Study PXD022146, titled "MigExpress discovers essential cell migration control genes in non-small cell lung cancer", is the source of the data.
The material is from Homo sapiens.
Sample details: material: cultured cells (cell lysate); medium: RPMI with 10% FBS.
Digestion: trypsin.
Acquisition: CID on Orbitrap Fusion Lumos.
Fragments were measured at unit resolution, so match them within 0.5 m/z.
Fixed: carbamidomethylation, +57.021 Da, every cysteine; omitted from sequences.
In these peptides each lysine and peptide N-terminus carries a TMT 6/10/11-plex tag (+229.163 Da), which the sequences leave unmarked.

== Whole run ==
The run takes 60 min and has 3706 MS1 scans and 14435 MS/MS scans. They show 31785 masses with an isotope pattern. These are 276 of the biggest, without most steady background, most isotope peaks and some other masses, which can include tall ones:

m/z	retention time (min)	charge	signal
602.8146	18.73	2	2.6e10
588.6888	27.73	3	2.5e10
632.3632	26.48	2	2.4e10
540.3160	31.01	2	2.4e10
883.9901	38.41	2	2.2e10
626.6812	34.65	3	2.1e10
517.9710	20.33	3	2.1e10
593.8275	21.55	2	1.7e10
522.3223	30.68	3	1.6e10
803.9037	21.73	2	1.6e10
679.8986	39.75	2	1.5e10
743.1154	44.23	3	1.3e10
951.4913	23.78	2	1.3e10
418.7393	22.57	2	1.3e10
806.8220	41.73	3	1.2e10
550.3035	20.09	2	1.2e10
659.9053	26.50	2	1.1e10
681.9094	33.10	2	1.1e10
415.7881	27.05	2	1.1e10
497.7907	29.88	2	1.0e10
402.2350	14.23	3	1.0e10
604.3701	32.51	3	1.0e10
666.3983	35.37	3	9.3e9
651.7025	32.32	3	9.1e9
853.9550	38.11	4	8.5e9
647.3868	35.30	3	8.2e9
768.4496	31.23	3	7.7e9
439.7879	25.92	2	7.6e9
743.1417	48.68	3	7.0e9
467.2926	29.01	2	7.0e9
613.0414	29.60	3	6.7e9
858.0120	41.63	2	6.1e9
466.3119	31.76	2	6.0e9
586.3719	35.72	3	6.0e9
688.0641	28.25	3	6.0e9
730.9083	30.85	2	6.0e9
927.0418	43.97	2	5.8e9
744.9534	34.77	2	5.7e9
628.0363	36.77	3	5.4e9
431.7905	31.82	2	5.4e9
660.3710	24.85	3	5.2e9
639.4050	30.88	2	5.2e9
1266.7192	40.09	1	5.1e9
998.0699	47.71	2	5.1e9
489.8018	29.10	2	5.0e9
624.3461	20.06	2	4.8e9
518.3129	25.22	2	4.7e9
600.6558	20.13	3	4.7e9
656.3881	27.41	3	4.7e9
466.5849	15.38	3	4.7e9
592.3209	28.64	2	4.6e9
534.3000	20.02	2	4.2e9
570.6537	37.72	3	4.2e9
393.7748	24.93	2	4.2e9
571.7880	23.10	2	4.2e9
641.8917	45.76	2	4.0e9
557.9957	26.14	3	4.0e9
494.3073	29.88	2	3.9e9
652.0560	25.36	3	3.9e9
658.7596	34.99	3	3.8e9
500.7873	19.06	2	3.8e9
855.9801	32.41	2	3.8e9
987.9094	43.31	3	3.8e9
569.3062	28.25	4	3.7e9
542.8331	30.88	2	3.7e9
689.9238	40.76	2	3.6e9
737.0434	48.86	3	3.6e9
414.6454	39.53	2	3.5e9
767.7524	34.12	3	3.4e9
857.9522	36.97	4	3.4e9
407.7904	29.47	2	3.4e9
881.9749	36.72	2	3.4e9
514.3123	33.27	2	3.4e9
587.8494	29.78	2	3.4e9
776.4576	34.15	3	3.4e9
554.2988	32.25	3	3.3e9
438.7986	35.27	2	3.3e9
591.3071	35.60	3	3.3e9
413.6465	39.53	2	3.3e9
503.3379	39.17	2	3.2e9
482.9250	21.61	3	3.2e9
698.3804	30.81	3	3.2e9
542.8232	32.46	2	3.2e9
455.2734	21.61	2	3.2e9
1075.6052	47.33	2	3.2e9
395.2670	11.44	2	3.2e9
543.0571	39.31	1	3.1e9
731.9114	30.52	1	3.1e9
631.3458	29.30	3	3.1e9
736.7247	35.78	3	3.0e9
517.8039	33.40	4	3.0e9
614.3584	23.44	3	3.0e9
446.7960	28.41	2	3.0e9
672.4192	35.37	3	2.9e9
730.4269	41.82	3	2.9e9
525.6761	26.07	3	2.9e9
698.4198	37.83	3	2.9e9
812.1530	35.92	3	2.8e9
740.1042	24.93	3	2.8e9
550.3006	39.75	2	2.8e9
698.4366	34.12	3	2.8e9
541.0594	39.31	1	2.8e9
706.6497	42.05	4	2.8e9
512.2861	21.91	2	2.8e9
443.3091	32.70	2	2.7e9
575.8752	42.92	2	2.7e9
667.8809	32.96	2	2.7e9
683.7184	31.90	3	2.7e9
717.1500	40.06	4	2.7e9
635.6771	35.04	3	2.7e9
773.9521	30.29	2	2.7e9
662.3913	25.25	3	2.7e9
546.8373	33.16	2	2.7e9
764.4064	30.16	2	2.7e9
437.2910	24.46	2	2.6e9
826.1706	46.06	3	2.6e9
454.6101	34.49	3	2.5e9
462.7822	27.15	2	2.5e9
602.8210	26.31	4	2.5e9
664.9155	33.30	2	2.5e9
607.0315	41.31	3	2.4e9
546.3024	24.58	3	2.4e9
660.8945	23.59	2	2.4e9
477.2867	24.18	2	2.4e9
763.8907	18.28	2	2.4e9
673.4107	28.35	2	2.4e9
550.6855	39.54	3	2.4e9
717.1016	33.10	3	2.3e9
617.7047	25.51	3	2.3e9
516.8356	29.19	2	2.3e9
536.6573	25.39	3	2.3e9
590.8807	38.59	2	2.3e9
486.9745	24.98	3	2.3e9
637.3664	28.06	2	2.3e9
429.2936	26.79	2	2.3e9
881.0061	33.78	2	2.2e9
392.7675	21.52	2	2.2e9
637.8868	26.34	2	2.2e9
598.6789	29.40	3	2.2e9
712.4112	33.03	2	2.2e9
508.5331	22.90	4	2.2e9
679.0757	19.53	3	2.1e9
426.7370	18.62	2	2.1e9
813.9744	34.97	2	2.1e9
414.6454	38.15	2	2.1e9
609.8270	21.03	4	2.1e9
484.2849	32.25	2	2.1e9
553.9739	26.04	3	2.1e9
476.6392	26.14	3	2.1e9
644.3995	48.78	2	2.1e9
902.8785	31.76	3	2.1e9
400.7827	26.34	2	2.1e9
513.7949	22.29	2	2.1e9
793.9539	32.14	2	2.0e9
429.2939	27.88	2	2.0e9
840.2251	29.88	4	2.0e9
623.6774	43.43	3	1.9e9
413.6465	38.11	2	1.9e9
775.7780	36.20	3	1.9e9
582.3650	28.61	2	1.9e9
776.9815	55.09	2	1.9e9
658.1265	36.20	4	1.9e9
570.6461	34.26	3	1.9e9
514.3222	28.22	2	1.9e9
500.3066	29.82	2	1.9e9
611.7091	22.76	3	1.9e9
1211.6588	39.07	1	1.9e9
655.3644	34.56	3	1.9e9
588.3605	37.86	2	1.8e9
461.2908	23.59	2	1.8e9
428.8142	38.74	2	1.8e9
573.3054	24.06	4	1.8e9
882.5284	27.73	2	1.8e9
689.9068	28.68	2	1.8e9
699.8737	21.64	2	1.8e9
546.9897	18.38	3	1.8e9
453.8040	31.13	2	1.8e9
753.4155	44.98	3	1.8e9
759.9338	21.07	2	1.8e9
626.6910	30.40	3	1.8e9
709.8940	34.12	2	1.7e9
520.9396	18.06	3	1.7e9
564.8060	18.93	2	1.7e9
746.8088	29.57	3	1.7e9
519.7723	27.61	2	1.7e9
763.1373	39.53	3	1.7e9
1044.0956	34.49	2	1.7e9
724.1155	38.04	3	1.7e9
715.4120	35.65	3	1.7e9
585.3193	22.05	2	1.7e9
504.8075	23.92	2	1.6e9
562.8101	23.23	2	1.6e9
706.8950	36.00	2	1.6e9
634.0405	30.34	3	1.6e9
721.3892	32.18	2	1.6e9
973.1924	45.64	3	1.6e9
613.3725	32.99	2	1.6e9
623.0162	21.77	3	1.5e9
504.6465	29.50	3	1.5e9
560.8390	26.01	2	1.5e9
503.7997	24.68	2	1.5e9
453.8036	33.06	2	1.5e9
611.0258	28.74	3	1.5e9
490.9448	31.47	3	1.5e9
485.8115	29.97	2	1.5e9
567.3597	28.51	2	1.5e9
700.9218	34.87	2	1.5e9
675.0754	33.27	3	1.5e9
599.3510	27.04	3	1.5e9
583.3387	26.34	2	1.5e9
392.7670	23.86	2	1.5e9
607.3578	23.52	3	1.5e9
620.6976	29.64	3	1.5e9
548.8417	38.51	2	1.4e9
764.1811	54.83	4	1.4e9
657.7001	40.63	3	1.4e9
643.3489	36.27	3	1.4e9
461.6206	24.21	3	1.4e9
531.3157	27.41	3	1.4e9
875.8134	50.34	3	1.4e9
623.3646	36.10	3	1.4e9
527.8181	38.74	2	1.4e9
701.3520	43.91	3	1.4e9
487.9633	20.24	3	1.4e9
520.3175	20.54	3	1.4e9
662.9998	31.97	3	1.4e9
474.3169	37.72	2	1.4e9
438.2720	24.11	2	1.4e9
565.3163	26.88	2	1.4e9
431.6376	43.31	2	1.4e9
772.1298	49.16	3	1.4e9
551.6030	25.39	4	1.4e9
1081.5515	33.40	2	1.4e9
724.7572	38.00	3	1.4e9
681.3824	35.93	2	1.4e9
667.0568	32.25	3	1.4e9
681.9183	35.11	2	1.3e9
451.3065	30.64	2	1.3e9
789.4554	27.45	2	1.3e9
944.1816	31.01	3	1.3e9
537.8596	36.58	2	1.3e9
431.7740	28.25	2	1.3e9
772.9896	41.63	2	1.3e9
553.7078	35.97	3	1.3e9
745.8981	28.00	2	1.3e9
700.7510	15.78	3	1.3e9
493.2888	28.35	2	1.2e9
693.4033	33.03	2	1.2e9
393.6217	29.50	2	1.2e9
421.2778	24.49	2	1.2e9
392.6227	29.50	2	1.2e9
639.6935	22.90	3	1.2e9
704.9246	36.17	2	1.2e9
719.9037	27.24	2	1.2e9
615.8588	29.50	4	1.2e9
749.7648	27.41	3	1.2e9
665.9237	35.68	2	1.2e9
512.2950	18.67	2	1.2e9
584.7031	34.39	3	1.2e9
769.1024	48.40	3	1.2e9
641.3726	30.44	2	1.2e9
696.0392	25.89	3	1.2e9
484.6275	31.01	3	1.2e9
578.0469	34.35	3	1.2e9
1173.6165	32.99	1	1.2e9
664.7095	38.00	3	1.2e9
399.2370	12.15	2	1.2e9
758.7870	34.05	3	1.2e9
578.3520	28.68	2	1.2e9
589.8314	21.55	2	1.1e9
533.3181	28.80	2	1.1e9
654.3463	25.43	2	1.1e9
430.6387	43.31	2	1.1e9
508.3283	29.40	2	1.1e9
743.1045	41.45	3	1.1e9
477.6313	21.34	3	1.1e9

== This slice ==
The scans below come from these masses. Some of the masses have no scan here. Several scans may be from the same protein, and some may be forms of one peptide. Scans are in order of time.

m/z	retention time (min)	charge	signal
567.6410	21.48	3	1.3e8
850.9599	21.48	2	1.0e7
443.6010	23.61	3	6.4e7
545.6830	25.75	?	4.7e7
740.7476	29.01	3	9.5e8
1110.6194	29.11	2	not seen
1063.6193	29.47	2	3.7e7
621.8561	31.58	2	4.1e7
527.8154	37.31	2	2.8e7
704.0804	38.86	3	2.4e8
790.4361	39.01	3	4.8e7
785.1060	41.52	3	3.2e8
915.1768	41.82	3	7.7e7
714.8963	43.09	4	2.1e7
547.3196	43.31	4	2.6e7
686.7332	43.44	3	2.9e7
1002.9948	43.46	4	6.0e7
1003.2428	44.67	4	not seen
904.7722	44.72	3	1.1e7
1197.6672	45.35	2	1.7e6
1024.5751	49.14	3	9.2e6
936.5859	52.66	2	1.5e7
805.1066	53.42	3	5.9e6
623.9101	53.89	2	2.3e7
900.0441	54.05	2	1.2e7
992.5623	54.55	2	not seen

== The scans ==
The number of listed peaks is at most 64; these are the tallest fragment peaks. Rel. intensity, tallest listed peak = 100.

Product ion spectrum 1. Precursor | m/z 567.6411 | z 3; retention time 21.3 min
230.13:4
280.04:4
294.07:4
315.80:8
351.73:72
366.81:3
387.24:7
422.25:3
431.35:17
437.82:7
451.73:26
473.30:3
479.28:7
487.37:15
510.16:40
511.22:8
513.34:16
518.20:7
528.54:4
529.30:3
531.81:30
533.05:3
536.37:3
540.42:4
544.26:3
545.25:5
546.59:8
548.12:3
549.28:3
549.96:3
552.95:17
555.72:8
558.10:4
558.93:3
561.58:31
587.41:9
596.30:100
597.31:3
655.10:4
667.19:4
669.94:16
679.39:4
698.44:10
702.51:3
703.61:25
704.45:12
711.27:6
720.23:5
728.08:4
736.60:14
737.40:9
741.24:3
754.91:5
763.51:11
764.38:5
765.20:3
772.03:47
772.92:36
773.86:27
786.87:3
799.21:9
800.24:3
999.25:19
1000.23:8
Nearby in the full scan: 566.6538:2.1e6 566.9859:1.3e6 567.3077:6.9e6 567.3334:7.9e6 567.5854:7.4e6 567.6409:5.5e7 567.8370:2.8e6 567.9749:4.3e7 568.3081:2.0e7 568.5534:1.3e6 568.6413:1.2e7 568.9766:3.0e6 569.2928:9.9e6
Candidate: KDAEAW[Dioxidation]FTSR (very likely)
Protein: Keratin, type I cytoskeletal 19 (KRT19, P08727) (or a close relative)
Annotated peaks: {"y_4+": 510.16, "y_6+": 799.21, "y_8+": 999.25, "b_2+": 702.51, "b_2++": 351.73, "b_4++": 451.73, "b_5++": 487.37, "b_6++": 596.30, "b_7++": 669.94, "b_1+ or b_6-H2O++": 587.41, "prec-H2O+++": 561.58, "y_4+ isotope": 511.22, "y_6+ isotope": 800.24, "y_8+ isotope": 1000.23}

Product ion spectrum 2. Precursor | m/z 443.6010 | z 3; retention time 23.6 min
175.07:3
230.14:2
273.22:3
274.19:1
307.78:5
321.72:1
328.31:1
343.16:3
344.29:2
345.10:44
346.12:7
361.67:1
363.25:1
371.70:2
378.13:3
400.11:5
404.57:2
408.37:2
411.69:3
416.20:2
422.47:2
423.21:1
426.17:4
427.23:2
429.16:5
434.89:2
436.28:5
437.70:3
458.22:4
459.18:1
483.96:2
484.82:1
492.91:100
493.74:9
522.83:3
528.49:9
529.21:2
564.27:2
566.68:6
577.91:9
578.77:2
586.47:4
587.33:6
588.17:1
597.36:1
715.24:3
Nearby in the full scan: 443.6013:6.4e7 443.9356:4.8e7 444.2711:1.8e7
Candidate: DLRQELAVR (near certain)
Protein: Nuclear distribution protein nudE-like 1 (NDEL1, Q9GZM8)
Annotated peaks: {"y_1+": 175.07, "y_5+": 587.33, "y_6+": 715.24, "b_7++": 528.49, "b_8++": 577.91, "y_3+ or b_1+": 345.10, "y_8++ or b_6++": 492.91, "y_5+ isotope": 588.17}

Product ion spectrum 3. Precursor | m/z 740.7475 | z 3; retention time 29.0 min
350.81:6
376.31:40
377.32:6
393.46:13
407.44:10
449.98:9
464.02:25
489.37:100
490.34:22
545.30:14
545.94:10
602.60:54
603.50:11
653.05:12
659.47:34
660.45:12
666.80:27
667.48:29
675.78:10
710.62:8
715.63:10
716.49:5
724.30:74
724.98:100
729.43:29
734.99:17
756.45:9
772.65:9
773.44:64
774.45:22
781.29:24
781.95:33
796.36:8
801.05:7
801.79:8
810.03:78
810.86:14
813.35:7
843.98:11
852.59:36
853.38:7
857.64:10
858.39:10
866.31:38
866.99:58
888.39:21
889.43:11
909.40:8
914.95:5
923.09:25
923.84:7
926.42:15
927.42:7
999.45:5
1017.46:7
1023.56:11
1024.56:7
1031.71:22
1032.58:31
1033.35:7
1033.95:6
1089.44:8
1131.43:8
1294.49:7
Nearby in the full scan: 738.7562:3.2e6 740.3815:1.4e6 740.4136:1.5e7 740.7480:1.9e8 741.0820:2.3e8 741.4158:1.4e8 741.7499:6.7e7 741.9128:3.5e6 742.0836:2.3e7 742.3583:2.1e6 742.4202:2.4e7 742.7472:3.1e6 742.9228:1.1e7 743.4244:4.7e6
Candidate: RGPCIIYNEDNGIIK (near certain)
Protein: Large ribosomal subunit protein uL4 (RPL4, P36578)
Annotated peaks: {"y_1+": 376.31, "y_2+": 489.37, "y_4+": 659.47, "y_5+": 773.44, "y_6+": 888.39, "y_7+": 1017.46, "y_8+": 1131.43, "y_9+": 1294.49, "b_4++": 350.81, "b_5+": 813.35, "b_5++": 407.44, "b_6+": 926.42, "b_6++": 464.02, "b_7+": 1089.44, "b_7++": 545.30, "b_9++": 666.80, "b_10++": 724.30, "b_11++": 781.29, "b_12++": 810.03, "b_13++": 866.31, "b_14++": 923.09, "y_5-NH3+": 756.45, "b_5-NH3+": 796.36, "b_10-H2O++": 715.63, "b_11-H2O++": 772.65, "b_12-H2O++": 801.05, "b_13-H2O++": 857.64, "y_3+ or b_8++": 602.60, "prec-H2O+++": 734.99, "y_1+ isotope": 377.32, "y_2+ isotope": 490.34, "y_4+ isotope": 660.45, "y_5+ isotope": 774.45, "b_6+ isotope": 927.42}

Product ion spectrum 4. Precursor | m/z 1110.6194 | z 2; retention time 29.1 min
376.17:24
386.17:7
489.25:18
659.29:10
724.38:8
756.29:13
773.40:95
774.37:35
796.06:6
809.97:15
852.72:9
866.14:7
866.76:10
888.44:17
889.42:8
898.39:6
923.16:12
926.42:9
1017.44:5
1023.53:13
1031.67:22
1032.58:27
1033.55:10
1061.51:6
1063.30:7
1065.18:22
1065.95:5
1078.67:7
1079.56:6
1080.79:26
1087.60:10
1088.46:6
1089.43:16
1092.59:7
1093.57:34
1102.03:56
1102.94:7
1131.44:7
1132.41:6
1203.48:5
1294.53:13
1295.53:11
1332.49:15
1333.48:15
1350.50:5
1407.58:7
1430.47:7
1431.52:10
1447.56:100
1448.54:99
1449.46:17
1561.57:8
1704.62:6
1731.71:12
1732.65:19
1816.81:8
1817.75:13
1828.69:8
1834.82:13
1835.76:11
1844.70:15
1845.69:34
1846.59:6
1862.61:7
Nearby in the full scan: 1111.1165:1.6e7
The same neutral mass as scan 3, at another charge and at about the same time. The peaks in common include scan 3's y_1+, y_2+, y_4+, y_5+, y_6+, y_7+, y_8+ and y_9+.
Candidate: RGPCIIYNEDNGIIK (near certain)
Protein: Large ribosomal subunit protein uL4 (RPL4, P36578)
Annotated peaks: {"y_1+": 376.17, "y_2+": 489.25, "y_4+": 659.29, "y_5+": 773.40, "y_6+": 888.44, "y_7+": 1017.44, "y_8+": 1131.44, "y_9+": 1294.53, "y_10+": 1407.58, "y_14+": 1834.82, "b_1+": 386.17, "b_6+": 926.42, "b_7+": 1089.43, "b_8+": 1203.48, "b_9+": 1332.49, "b_10+": 1447.56, "b_10++": 724.38, "b_11+": 1561.57, "b_12++": 809.97, "b_13+": 1731.71, "b_14+": 1844.70, "y_5-NH3+": 756.29, "y_14-NH3+": 1817.75, "b_10-NH3+": 1430.47, "a_6+": 898.39, "a_7+": 1061.51, "y_14-H2O+ or a_14+": 1816.81, "y_5+ isotope": 774.37, "y_9+ isotope": 1295.53, "b_9+ isotope": 1333.48, "b_10+ isotope": 1448.54, "y_14+ isotope": 1835.76}

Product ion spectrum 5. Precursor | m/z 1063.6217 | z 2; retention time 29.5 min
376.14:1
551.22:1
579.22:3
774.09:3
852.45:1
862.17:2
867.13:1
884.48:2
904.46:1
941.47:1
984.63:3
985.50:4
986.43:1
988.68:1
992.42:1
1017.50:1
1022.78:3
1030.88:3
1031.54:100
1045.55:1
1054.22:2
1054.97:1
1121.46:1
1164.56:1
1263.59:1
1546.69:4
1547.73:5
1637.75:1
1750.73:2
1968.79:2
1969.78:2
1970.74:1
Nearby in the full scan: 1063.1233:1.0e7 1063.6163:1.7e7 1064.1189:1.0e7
Candidate: YGEPGEVFINKGK as its M+1 isotope (very likely)
Protein: Splicing factor, proline- and glutamine-rich (SFPQ, P23246)
Annotated peaks: {"y_1+": 376.14, "y_4+": 904.46, "y_5+": 1017.50, "y_10+": 1546.69, "y_10++": 774.09, "b_3+": 579.22}

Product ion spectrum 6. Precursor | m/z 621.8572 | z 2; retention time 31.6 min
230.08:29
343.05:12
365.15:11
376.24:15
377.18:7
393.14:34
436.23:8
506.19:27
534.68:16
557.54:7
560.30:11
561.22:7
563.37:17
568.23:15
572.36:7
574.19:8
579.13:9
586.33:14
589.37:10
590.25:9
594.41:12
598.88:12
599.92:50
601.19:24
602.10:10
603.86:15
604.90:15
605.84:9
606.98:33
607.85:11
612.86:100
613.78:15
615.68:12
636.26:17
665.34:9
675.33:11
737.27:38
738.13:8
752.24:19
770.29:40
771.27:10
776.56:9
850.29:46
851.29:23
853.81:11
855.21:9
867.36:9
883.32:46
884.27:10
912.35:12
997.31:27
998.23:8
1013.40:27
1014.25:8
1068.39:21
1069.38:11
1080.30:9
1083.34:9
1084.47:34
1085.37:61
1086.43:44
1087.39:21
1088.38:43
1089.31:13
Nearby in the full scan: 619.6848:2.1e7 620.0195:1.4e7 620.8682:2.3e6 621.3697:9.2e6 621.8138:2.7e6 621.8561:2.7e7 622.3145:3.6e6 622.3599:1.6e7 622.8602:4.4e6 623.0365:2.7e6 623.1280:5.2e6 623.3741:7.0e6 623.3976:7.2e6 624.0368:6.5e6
Candidate: YLTYLNAR (near certain)
Protein: Choline transporter-like protein 2 (SLC44A2, Q8IWA5)
Annotated peaks: {"y_5+": 636.26, "y_6+": 737.27, "y_7+": 850.29, "b_1+": 393.14, "b_2+": 506.19, "b_4+": 770.29, "b_5+": 883.32, "b_6+": 997.31, "b_7+": 1068.39, "y_3-NH3+": 343.05, "b_4-H2O+": 752.24, "a_1+": 365.15, "a_3+": 579.13, "prec-H2O++": 612.86, "y_6+ isotope": 738.13, "b_4+ isotope": 771.27, "y_7+ isotope": 851.29, "b_5+ isotope": 884.27, "b_6+ isotope": 998.23, "b_7+ isotope": 1069.38}

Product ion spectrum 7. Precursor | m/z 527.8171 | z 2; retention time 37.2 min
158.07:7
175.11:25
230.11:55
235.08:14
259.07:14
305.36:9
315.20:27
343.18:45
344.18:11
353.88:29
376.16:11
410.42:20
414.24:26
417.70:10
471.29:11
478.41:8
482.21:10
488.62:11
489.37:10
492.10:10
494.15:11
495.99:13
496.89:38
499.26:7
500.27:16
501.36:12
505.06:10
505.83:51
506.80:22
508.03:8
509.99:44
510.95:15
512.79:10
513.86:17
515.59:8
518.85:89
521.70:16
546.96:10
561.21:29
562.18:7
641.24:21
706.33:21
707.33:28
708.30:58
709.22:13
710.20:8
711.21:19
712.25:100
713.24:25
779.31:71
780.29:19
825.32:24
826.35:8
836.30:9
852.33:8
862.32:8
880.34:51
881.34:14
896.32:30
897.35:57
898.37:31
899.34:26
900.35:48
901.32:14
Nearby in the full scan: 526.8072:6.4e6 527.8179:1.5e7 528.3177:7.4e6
Candidate: IAFFATR (near certain)
Protein: Histone-lysine N-methyltransferase SUV39H1 (SUV39H1, O43463)
Annotated peaks: {"y_1+": 175.11, "y_4+": 494.15, "y_5+": 641.24, "y_6+": 712.25, "b_1+": 343.18, "b_2+": 414.24, "b_3+": 561.21, "b_4+": 708.30, "b_5+": 779.31, "b_6+": 880.34, "y_1-NH3+": 158.07, "y_2-NH3+": 259.07, "b_6-H2O+": 862.32, "a_1+": 315.20, "a_6+": 852.33, "prec-H2O++": 518.85, "b_3+ isotope": 562.18, "b_4+ isotope": 709.22, "y_6+ isotope": 713.24, "b_5+ isotope": 780.29, "b_6+ isotope": 881.34}

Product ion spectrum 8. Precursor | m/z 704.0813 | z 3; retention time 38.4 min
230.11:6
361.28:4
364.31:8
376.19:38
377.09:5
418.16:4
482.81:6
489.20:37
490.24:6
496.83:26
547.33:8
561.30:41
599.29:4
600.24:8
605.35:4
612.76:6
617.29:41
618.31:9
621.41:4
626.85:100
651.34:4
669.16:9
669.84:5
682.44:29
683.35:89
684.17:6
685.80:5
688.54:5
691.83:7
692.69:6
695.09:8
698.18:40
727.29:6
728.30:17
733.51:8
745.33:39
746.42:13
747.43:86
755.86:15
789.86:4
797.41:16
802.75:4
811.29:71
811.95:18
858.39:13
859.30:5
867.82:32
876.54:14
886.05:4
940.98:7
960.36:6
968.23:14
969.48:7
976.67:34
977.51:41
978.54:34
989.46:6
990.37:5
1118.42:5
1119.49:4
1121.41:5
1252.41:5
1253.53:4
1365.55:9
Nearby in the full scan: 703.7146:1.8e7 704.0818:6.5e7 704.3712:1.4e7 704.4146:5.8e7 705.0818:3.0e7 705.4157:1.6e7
Candidate: EKFEEMIQQIK (near certain)
Protein: T-complex protein 1 subunit epsilon (CCT5, P48643)
Annotated peaks: {"y_1+": 376.19, "y_2+": 489.20, "y_3+": 617.29, "y_4+": 745.33, "y_5+": 858.39, "y_6+": 989.46, "y_7+": 1118.42, "y_10++": 876.54, "b_4++": 496.83, "b_5+": 1121.41, "b_5++": 561.30, "b_6+": 1252.41, "b_6++": 626.85, "b_7+": 1365.55, "b_7++": 683.35, "b_8++": 747.43, "b_9++": 811.29, "b_10++": 867.82, "y_3-H2O+": 599.29, "y_3-NH3+": 600.24, "y_4-H2O+": 727.29, "y_4-NH3+": 728.30, "y_1+ isotope": 377.09, "y_2+ isotope": 490.24, "y_3+ isotope": 618.31, "y_4+ isotope": 746.42, "y_5+ isotope": 859.30, "y_6+ isotope": 990.37, "y_7+ isotope": 1119.49, "b_6+ isotope": 1253.53}

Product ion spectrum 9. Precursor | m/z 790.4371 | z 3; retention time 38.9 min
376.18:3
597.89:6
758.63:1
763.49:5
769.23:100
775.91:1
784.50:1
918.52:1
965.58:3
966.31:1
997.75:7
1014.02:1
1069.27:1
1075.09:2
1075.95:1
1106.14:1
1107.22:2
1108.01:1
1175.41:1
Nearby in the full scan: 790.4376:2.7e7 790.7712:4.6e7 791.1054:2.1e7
Candidate: LTM[Oxidation]QNLNDRLASYLDK (likely); alternatively ITM[Oxidation]QNLNDRLASYLDK (long shot)
These differ only by I and L, which have the same mass.
Protein: Keratin, type I cytoskeletal 19 (KRT19, P08727) (or a close relative)
Annotated peaks, taking the likeliest candidate: {"y_1+": 376.18, "y_8++": 597.89, "y_11++": 769.23, "b_15++": 997.75}

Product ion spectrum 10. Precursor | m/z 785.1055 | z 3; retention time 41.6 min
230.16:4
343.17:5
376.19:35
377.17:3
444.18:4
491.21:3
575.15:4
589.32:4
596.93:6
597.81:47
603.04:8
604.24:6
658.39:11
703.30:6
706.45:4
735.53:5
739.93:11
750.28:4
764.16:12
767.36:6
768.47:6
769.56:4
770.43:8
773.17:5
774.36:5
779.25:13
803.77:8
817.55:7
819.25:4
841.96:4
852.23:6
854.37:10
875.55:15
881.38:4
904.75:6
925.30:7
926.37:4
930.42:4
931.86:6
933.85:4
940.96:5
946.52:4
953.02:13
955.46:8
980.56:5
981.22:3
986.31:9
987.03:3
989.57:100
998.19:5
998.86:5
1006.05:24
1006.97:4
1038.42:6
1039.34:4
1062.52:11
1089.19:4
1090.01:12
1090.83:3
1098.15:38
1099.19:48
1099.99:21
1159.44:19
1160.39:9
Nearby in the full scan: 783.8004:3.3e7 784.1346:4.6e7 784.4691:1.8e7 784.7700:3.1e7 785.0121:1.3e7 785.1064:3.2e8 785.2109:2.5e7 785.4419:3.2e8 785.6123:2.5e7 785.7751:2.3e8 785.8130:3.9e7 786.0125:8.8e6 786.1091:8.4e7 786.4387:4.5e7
Candidate: LTMQNLNDRLASYLDK (likely); alternatively ITMQNLNDRLASYLDK (long shot)
These differ only by I and L, which have the same mass.
Protein: Keratin, type I cytoskeletal 19 (KRT19, P08727) (or a close relative)
Annotated peaks, taking the likeliest candidate: {"y_1+": 376.19, "y_2+": 491.21, "y_4+": 767.36, "y_5+": 854.37, "y_6+": 925.30, "y_7+": 1038.42, "y_8++": 597.81, "y_14++": 955.46, "y_15++": 1006.05, "b_1+": 343.17, "b_2+": 444.18, "b_3+": 575.15, "b_4+": 703.30, "b_6+": 930.42, "b_8+": 1159.44, "b_9++": 658.39, "b_13++": 875.55, "b_15++": 989.57, "prec-H2O+++": 779.25, "y_1+ isotope": 377.17, "y_6+ isotope": 926.37, "y_7+ isotope": 1039.34, "b_8+ isotope": 1160.39}

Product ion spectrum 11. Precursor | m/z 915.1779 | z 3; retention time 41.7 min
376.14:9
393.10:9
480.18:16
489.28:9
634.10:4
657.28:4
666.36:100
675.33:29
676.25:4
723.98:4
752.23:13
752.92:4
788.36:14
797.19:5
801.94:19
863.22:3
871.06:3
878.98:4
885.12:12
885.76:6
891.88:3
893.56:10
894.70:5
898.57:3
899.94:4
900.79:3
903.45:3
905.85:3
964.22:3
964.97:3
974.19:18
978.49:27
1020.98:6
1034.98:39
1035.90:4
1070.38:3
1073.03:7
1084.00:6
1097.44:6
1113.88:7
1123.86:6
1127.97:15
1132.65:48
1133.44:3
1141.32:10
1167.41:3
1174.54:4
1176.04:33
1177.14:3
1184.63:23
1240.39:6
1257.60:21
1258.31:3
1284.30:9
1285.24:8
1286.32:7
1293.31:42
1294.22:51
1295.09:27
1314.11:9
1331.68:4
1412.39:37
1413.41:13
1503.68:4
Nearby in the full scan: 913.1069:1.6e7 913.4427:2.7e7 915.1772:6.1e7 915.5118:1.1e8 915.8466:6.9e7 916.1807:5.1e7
Candidate: YSPGYNTEVGDKWIWLK (near certain)
Protein: NADH dehydrogenase [ubiquinone] 1 alpha subcomplex subunit 10, mitochondrial (NDUFA10, O95299)
Annotated peaks: {"y_1+": 376.14, "y_2+": 489.28, "y_3+": 675.33, "y_4+": 788.36, "y_6+": 1331.68, "y_6++": 666.36, "y_7++": 723.98, "y_8+": 1503.68, "y_8++": 752.23, "y_9++": 801.94, "y_12++": 974.19, "y_14++": 1084.00, "y_15++": 1132.65, "y_16++": 1176.04, "b_1+": 393.10, "b_2+": 480.18, "b_4+": 634.10, "b_5+": 797.19, "b_8+": 1141.32, "b_9+": 1240.39, "b_11+": 1412.39, "b_12++": 885.12, "b_13++": 978.49, "b_14++": 1034.98, "b_15++": 1127.97, "b_16++": 1184.63, "y_3-H2O+": 657.28, "y_12-H2O++": 964.97, "y_3+ isotope": 676.25, "b_11+ isotope": 1413.41}

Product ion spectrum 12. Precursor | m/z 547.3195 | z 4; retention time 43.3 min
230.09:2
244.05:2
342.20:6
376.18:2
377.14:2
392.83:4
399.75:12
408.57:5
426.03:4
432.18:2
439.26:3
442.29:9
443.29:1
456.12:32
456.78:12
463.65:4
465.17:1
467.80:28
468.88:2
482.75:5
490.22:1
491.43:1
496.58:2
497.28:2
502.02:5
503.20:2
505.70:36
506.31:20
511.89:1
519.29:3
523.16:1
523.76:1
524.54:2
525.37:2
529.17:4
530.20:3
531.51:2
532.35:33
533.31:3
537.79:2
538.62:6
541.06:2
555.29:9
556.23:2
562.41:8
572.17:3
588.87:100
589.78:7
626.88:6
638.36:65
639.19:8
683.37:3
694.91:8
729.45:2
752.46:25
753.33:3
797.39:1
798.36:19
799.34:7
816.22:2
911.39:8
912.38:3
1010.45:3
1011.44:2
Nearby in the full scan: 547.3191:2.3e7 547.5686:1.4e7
Candidate: VLIQDLVLEGDLSHIHR (near certain)
Protein: Protection of telomeres protein 1 (POT1, Q9NUX5)
Annotated peaks: {"y_7++": 439.26, "y_8++": 467.80, "y_9++": 532.35, "y_10++": 588.87, "y_11++": 638.36, "y_12++": 694.91, "y_13++": 752.46, "b_2+": 442.29, "b_3+": 555.29, "b_4+": 683.37, "b_5+": 798.36, "b_5++": 399.75, "b_6+": 911.39, "b_6++": 456.12, "b_7+": 1010.45, "b_7++": 505.70, "b_9++": 626.88, "b_8++ or y_4+": 562.41, "b_2+ isotope": 443.29, "b_3+ isotope": 556.23, "b_5+ isotope": 799.34, "b_6+ isotope": 912.38, "b_7+ isotope": 1011.44}

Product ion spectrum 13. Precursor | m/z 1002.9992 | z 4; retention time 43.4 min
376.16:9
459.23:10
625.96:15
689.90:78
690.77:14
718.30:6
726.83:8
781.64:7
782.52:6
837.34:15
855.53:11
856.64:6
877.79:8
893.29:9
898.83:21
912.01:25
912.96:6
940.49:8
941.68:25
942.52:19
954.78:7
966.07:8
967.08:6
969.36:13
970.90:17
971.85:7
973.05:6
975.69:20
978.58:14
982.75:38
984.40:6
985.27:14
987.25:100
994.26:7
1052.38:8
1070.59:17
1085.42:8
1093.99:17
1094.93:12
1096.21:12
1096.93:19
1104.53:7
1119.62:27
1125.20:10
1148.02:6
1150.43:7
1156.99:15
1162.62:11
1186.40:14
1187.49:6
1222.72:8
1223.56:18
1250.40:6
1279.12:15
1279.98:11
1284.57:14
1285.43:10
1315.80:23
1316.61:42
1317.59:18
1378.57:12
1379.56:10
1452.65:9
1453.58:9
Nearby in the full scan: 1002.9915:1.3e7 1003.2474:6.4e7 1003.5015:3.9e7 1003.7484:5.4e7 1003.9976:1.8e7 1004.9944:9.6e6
Candidate: FRCPEALFQPSFLGMESCGIHETTFNSIM[Oxidation]K (near certain)
Protein: Actin, cytoplasmic 2 (ACTG1, P63261) (or a close relative)
Annotated peaks: {"y_1+": 376.16, "y_5+": 837.34, "y_6+": 984.40, "y_8+": 1186.40, "y_10+": 1452.65, "y_10++": 726.83, "y_17++": 1093.99, "y_18++": 1150.43, "y_21++": 1316.61, "y_21+++": 877.79, "b_8+": 1250.40, "b_8++": 625.96, "b_9+": 1378.57, "b_9++": 689.90, "b_12++": 855.53, "b_13++": 912.01, "b_14++": 940.49, "b_16++": 1070.59, "b_19++": 1222.72, "b_20++": 1279.12, "b_21+++": 898.83, "b_23+++": 975.69, "b_26+++": 1096.21, "b_27+++": 1125.20, "y_23++ or b_23-H2O++": 1453.58, "y_8+ isotope": 1187.49, "b_9+ isotope": 1379.56}

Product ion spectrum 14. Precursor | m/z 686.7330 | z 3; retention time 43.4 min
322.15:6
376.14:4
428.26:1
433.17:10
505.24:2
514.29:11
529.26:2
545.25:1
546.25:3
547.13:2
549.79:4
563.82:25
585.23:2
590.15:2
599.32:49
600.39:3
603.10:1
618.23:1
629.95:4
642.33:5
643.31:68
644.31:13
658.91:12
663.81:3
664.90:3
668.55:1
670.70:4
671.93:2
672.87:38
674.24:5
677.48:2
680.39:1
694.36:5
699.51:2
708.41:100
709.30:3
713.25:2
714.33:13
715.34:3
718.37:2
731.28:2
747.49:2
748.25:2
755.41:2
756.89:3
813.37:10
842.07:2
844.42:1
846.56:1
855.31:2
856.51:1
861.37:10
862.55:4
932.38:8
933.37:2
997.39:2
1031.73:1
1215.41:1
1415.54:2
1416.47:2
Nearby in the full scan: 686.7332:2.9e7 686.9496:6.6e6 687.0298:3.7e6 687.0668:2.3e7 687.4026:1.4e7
Candidate: FLLDHGDVAFAPLGK (near certain)
Protein: TATA box-binding protein-associated factor RNA polymerase I subunit C (TAF1C, Q15572)
Annotated peaks: {"y_1+": 376.14, "y_2+": 433.17, "y_3+": 546.25, "y_4+": 643.31, "y_4++": 322.15, "y_5+": 714.33, "y_6+": 861.37, "y_7+": 932.38, "y_11++": 670.70, "b_7++": 514.29, "b_8++": 563.82, "b_9++": 599.32, "b_10++": 672.87, "b_11+": 1415.54, "b_11++": 708.41, "b_12++": 756.89, "b_13++": 813.37, "b_14++": 842.07, "b_3-H2O+": 585.23, "b_9-H2O++": 590.15, "b_10-H2O++": 663.81, "y_3+ isotope": 547.13, "y_4+ isotope": 644.31, "y_5+ isotope": 715.34, "y_6+ isotope": 862.55, "y_7+ isotope": 933.37, "b_11+ isotope": 1416.47}

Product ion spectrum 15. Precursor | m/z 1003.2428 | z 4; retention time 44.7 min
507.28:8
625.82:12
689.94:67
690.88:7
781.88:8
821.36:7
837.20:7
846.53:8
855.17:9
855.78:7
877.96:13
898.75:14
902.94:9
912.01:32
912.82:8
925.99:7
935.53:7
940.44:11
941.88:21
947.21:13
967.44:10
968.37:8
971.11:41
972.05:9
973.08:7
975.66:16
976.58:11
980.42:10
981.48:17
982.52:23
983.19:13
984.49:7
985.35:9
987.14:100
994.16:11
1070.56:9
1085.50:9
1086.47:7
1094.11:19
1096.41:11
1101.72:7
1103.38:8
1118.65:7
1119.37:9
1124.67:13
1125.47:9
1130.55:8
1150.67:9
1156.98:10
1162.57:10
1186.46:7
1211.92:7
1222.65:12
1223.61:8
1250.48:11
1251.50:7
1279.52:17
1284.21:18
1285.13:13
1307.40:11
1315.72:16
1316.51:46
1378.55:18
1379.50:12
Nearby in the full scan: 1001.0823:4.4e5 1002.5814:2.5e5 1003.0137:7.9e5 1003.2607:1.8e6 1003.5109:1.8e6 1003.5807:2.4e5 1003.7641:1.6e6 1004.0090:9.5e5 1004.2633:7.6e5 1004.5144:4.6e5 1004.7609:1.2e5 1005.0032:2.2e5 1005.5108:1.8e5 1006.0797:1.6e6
Candidate: FRCPEALFQPSFLGMESCGIHETTFNSIM[Oxidation]K as its M+1 isotope (very likely)
Protein: Actin, cytoplasmic 2 (ACTG1, P63261) (or a close relative)
Annotated peaks: {"y_5+": 837.20, "y_6+": 984.49, "y_7+": 1085.50, "y_8+": 1186.46, "y_9+": 1315.72, "y_14++": 935.53, "y_17++": 1094.11, "y_18++": 1150.67, "y_21++": 1316.51, "y_21+++": 877.96, "b_7+": 1103.38, "b_8+": 1250.48, "b_8++": 625.82, "b_9+": 1378.55, "b_9++": 689.94, "b_11++": 781.88, "b_13++": 912.01, "b_14++": 940.44, "b_16++": 1070.56, "b_19++": 1222.65, "b_20++": 1279.52, "b_21+++": 898.75, "b_22+++": 941.88, "b_23+++": 975.66, "b_26+++": 1096.41, "y_6-NH3+": 967.44, "y_6-NH3+ isotope": 968.37, "b_8+ isotope": 1251.50, "b_9+ isotope": 1379.50}

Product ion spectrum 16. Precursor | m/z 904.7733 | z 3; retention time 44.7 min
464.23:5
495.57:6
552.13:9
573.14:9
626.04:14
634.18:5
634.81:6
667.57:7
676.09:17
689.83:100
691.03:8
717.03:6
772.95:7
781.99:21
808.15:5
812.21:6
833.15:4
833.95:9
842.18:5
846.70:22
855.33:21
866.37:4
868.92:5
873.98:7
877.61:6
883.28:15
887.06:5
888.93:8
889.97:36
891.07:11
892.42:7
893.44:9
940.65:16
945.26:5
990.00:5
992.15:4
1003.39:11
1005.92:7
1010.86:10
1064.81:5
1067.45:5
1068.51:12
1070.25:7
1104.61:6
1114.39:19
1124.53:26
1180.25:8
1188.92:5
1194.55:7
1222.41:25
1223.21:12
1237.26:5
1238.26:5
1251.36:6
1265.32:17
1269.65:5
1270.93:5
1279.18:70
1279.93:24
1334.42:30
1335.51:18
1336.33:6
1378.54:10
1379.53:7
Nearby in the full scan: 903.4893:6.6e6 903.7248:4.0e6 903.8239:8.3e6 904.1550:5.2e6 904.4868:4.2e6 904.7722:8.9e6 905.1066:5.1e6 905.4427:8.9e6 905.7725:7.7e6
Compared with scan 13, the neutral mass is about 1296.67 Da lighter. Shared peaks include scan 13's b_8++, b_9+, b_9++, b_12++, b_14++, b_19++ and b_20++.
Candidate: FRCPEALFQPSFLGMESCGIH (near certain)
Protein: Actin, cytoplasmic 2 (ACTG1, P63261) (or a close relative)
Annotated peaks: {"y_5+": 573.14, "y_7+": 833.15, "y_8+": 889.97, "y_9+": 1003.39, "y_11+": 1237.26, "y_12+": 1334.42, "y_12++": 667.57, "y_18++": 1010.86, "b_6++": 495.57, "b_7++": 552.13, "b_8++": 626.04, "b_9+": 1378.54, "b_9++": 689.83, "b_11++": 781.99, "b_12++": 855.33, "b_14++": 940.65, "b_15++": 1005.92, "b_17++": 1114.39, "b_19++": 1222.41, "b_20++": 1279.18, "y_8+ isotope": 891.07, "y_11+ isotope": 1238.26, "y_12+ isotope": 1335.51, "b_9+ isotope": 1379.53}

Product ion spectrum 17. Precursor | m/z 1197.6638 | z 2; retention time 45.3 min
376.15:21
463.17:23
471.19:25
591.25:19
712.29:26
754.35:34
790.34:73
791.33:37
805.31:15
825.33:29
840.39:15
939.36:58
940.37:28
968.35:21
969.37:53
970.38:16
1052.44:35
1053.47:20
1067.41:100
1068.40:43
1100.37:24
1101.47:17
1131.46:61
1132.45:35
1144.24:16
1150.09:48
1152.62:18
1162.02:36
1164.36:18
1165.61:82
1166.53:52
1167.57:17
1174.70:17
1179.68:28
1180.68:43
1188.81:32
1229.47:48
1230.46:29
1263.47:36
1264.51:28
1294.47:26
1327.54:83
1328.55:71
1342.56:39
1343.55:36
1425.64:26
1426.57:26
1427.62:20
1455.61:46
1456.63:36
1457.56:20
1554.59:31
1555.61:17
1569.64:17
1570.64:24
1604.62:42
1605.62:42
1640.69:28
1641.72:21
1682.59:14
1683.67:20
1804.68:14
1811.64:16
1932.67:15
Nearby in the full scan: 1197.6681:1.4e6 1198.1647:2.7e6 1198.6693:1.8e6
Candidate: LQLQQEMELLNAYQSK (near certain)
Protein: Serine/threonine-protein kinase TAO3 (TAOK3, Q9H2K8)
Annotated peaks: {"y_1+": 376.15, "y_2+": 463.17, "y_3+": 591.25, "y_4+": 754.35, "y_5+": 825.33, "y_6+": 939.36, "y_7+": 1052.44, "y_8+": 1165.61, "y_9+": 1294.47, "y_10+": 1425.64, "y_11+": 1554.59, "y_12+": 1682.59, "b_2+": 471.19, "b_4+": 712.29, "b_5+": 840.39, "b_6+": 969.37, "b_7+": 1100.37, "b_8+": 1229.47, "b_9+": 1342.56, "b_10+": 1455.61, "b_11+": 1569.64, "b_12+": 1640.69, "prec-H2O++": 1188.81, "y_6+ isotope": 940.37, "b_6+ isotope": 970.38, "y_7+ isotope": 1053.47, "b_7+ isotope": 1101.47, "y_8+ isotope": 1166.53, "b_8+ isotope": 1230.46, "b_9+ isotope": 1343.55, "y_10+ isotope": 1426.57, "b_10+ isotope": 1456.63, "y_11+ isotope": 1555.61, "b_12+ isotope": 1641.72}

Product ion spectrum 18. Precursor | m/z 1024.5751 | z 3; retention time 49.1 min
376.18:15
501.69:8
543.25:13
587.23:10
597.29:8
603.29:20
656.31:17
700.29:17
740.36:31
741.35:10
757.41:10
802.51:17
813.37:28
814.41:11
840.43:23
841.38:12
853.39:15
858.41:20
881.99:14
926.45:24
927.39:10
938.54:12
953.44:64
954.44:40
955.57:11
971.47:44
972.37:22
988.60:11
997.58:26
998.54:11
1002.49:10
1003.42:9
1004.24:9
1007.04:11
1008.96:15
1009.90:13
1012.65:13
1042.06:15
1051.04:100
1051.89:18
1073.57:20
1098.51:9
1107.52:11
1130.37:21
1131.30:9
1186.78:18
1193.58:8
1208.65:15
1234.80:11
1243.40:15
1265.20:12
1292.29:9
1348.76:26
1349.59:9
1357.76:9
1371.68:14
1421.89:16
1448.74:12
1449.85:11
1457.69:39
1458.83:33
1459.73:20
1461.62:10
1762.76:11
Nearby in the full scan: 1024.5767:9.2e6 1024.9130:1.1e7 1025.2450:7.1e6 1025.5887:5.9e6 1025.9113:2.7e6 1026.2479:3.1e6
Candidate: TQQLLLATLQEAATTQENVAWRK (very likely)
Protein: Ubiquinol-cytochrome-c reductase complex assembly factor 3 (UQCC3, Q6UW78)
Annotated peaks: {"y_1+": 376.18, "y_6+": 1002.49, "y_6++": 501.69, "y_10+": 1461.62, "y_12++": 802.51, "y_17++": 1073.57, "y_18++": 1130.37, "y_19++": 1186.78, "y_20++": 1243.40, "y_22++": 1371.68, "b_3+": 587.23, "b_4+": 700.29, "b_5+": 813.37, "b_6+": 926.45, "b_7+": 997.58, "b_8+": 1098.51, "b_16++": 971.47, "b_22++": 1348.76, "b_9-H2O+": 1193.58, "b_5+ isotope": 814.41, "b_6+ isotope": 927.39, "b_7+ isotope": 998.54}

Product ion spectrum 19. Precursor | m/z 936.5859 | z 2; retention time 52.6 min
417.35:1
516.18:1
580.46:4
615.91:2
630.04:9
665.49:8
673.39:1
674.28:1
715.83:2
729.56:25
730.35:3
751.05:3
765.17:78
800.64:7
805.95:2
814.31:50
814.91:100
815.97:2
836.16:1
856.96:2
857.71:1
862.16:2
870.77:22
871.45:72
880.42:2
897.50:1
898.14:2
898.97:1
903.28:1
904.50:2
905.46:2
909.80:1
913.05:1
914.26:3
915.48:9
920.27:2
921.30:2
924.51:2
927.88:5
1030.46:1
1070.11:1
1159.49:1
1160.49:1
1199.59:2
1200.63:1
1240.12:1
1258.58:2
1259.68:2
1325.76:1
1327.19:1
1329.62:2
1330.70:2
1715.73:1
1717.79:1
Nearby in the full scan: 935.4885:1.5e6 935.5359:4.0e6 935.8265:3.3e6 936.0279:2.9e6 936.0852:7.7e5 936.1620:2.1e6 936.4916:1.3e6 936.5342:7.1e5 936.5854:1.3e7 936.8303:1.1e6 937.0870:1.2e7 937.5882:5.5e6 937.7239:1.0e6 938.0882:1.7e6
Candidate: AASTIKEVAQAVLL (near certain)
Protein: Serine palmitoyltransferase 1 (SPTLC1, O15269)
Annotated peaks: {"y_12++": 751.05, "b_7++": 580.46, "b_8+": 1258.58, "b_8++": 630.04, "b_9+": 1329.62, "b_9++": 665.49, "b_10++": 729.56, "b_11++": 765.17, "b_12++": 814.91, "b_13++": 871.45, "b_9+ isotope": 1330.70}

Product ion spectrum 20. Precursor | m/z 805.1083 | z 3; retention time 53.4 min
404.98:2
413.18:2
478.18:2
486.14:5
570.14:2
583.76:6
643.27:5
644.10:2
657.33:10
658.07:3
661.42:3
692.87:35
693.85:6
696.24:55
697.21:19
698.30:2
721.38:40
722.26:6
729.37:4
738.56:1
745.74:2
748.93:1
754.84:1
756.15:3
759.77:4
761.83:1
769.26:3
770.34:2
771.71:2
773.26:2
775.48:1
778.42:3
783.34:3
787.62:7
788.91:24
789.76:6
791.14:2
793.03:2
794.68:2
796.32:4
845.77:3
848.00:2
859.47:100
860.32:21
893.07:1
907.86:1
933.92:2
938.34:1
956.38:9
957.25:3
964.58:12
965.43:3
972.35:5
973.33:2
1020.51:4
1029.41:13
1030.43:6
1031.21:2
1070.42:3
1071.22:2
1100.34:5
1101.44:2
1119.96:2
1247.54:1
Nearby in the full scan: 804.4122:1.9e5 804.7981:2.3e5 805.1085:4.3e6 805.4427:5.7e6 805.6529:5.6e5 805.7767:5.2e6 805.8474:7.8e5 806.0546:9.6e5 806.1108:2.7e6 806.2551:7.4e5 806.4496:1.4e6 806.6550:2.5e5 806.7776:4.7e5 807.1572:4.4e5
Candidate: VHMEVMPLFAGYLPLPDVR (near certain)
Protein: Trafficking protein particle complex subunit 10 (TRAPPC10, P48553)
Annotated peaks: {"y_4+": 486.14, "y_6+": 696.24, "y_8+": 972.35, "y_9+": 1029.41, "y_10+": 1100.34, "y_11+": 1247.54, "y_13++": 729.37, "b_5++": 413.18, "b_6+": 956.38, "b_8++": 583.76, "b_9++": 657.33, "b_10++": 692.87, "b_11++": 721.38, "b_13++": 859.47, "b_15++": 964.58, "b_17++": 1070.42, "b_18++": 1119.96, "y_6+ isotope": 697.21, "b_6+ isotope": 957.25, "y_8+ isotope": 973.33, "y_9+ isotope": 1030.43, "y_10+ isotope": 1101.44}

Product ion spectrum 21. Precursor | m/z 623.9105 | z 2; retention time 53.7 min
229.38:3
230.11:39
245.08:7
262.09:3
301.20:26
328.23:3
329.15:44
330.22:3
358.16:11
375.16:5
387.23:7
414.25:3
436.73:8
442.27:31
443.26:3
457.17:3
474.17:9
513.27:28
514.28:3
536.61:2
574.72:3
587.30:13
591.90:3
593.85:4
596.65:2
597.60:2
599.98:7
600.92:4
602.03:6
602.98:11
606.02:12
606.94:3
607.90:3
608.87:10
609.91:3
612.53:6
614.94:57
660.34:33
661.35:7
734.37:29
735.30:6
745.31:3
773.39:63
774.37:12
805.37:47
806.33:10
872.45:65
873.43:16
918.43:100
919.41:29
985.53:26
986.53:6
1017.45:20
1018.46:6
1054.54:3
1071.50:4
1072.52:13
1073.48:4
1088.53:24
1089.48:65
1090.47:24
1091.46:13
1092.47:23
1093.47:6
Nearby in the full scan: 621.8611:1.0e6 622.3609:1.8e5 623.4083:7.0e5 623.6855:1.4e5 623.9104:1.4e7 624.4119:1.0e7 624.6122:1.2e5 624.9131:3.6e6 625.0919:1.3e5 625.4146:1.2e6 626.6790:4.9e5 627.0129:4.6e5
Candidate: VLAFLVLSR (near certain)
Protein: Nucleolar complex protein 2 homolog (NOC2L, Q9Y3T9)
Annotated peaks: {"y_2+": 262.09, "y_3+": 375.16, "y_4+": 474.17, "y_5+": 587.30, "y_6+": 734.37, "y_7+": 805.37, "y_8+": 918.43, "b_1+": 329.15, "b_2+": 442.27, "b_3+": 513.27, "b_4+": 660.34, "b_5+": 773.39, "b_6+": 872.45, "b_7+": 985.53, "b_8+": 1072.52, "y_2-NH3+": 245.08, "y_3-NH3+": 358.16, "y_4-NH3+": 457.17, "b_8-H2O+": 1054.54, "a_1+": 301.20, "a_2+": 414.25, "prec-H2O++": 614.94, "b_2+ isotope": 443.26, "b_3+ isotope": 514.28, "b_4+ isotope": 661.35, "y_6+ isotope": 735.30, "b_5+ isotope": 774.37, "y_7+ isotope": 806.33, "b_6+ isotope": 873.43, "y_8+ isotope": 919.41, "b_7+ isotope": 986.53, "b_8+ isotope": 1073.48}

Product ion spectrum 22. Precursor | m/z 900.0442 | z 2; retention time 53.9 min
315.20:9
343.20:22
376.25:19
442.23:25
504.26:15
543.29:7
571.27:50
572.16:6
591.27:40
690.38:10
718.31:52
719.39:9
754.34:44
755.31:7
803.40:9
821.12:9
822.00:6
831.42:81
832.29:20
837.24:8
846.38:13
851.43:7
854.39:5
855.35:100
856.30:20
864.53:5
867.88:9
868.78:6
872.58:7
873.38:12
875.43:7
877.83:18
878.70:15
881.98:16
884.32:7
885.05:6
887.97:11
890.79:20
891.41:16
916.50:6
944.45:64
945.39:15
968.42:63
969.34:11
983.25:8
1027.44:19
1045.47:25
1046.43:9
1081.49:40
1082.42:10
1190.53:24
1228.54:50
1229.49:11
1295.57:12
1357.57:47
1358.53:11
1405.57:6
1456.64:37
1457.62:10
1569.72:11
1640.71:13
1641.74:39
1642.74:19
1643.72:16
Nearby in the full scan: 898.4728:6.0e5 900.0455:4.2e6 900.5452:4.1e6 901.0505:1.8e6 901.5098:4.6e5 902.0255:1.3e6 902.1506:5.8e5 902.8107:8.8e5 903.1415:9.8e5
Candidate: LVEFLITYSQK (near certain)
Protein: Rho GTPase-activating protein 29 (ARHGAP29, Q52LW3)
Annotated peaks: {"y_1+": 376.25, "y_2+": 504.26, "y_3+": 591.27, "y_4+": 754.34, "y_5+": 855.35, "y_6+": 968.42, "y_7+": 1081.49, "y_8+": 1228.54, "y_9+": 1357.57, "y_10+": 1456.64, "b_1+": 343.20, "b_2+": 442.23, "b_3+": 571.27, "b_4+": 718.31, "b_5+": 831.42, "b_6+": 944.45, "b_7+": 1045.47, "b_9+": 1295.57, "y_5-H2O+": 837.24, "b_7-H2O+": 1027.44, "b_8-H2O+": 1190.53, "b_10-H2O+": 1405.57, "a_1+": 315.20, "a_3+": 543.29, "a_4+": 690.38, "a_5+": 803.40, "a_6+": 916.50, "prec-H2O++": 890.79, "b_3+ isotope": 572.16, "b_4+ isotope": 719.39, "y_4+ isotope": 755.31, "b_5+ isotope": 832.29, "y_5+ isotope": 856.30, "b_6+ isotope": 945.39, "y_6+ isotope": 969.34, "b_7+ isotope": 1046.43, "y_7+ isotope": 1082.42, "y_8+ isotope": 1229.49, "y_9+ isotope": 1358.53, "y_10+ isotope": 1457.62}

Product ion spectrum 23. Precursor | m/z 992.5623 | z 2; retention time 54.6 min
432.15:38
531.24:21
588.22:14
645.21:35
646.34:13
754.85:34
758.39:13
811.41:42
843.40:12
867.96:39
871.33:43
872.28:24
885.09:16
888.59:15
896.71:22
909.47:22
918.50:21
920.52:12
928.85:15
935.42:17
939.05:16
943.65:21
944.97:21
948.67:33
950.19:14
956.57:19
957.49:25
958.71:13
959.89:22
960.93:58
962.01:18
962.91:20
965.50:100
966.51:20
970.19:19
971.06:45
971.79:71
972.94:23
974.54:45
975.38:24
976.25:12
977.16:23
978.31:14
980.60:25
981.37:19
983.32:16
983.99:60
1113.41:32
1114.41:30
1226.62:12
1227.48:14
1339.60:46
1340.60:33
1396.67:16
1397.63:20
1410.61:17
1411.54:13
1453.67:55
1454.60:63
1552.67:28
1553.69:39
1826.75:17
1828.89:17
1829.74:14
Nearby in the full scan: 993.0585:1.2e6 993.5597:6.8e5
Candidate: W[Oxidation]VGGPEIELIAIATGGR (very likely)
Protein: T-complex protein 1 subunit epsilon (CCT5, P48643)
Annotated peaks: {"y_8+": 758.39, "y_13+": 1339.60, "y_14+": 1396.67, "y_15+": 1453.67, "y_16+": 1552.67, "b_1+": 432.15, "b_2+": 531.24, "b_3+": 588.22, "b_9+": 1226.62, "b_11+": 1410.61, "a_6+": 843.40, "y_7+ or b_4+": 645.21, "b_6+ or y_9+": 871.33, "b_8+ or y_11+": 1113.41, "y_13+ isotope": 1340.60, "b_11+ isotope": 1411.54}

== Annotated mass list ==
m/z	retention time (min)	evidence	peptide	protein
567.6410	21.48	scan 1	KDAEAW[Dioxidation]FTSR	KRT19 (or a close relative)
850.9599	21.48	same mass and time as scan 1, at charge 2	KDAEAW[Dioxidation]FTSR	KRT19 (or a close relative)
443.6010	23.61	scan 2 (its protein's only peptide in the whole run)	DLRQELAVR	NDEL1 (rests on one peptide)
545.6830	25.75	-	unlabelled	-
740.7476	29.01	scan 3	RGPCIIYNEDNGIIK	RPL4
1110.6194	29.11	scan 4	RGPCIIYNEDNGIIK	RPL4
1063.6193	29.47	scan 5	YGEPGEVFINKGK as its M+1 isotope	SFPQ
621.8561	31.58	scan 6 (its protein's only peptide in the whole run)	YLTYLNAR	SLC44A2 (rests on one peptide)
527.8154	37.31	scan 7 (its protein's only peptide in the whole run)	IAFFATR	SUV39H1 (rests on one peptide)
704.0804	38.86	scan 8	EKFEEMIQQIK	CCT5
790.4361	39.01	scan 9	LTM[Oxidation]QNLNDRLASYLDK (I or L uncertain)	KRT19 (or a close relative)
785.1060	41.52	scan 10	LTMQNLNDRLASYLDK (I or L uncertain)	KRT19 (or a close relative)
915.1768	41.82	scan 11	YSPGYNTEVGDKWIWLK	NDUFA10
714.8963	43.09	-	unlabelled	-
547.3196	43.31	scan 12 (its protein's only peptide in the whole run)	VLIQDLVLEGDLSHIHR	POT1 (rests on one peptide)
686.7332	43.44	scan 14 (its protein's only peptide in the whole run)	FLLDHGDVAFAPLGK	TAF1C (rests on one peptide)
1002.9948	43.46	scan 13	FRCPEALFQPSFLGMESCGIHETTFNSIM[Oxidation]K	ACTG1 (or a close relative)
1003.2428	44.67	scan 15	FRCPEALFQPSFLGMESCGIHETTFNSIM[Oxidation]K as its M+1 isotope	ACTG1 (or a close relative)
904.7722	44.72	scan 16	FRCPEALFQPSFLGMESCGIH	ACTG1 (or a close relative)
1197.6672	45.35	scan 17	LQLQQEMELLNAYQSK	TAOK3
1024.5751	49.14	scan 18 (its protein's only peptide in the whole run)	TQQLLLATLQEAATTQENVAWRK	UQCC3 (rests on one peptide)
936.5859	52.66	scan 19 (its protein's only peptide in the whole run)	AASTIKEVAQAVLL	SPTLC1 (rests on one peptide)
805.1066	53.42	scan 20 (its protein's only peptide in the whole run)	VHMEVMPLFAGYLPLPDVR	TRAPPC10 (rests on one peptide)
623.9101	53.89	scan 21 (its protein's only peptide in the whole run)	VLAFLVLSR	NOC2L (rests on one peptide)
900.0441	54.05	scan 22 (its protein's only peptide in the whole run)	LVEFLITYSQK	ARHGAP29 (rests on one peptide)
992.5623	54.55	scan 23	W[Oxidation]VGGPEIELIAIATGGR	CCT5

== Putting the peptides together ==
- Scans 1, 9 and 10: 2 peptides of Keratin, type I cytoskeletal 19 (KRT19, P08727). These scans cover residues 82-97 and 265-274 of its 400 residues. 1 of the peptides could also come from a close relative.
- Scans 8 and 23: 2 peptides of T-complex protein 1 subunit epsilon (CCT5, P48643). These scans cover residues 283-293 and 324-340 of its 541 residues.
- Scans 13, 15 and 16: 2 peptides of Actin, cytoplasmic 2 (ACTG1, P63261). These scans cover residues 255-284 of its 375 residues. Each could also come from a close relative.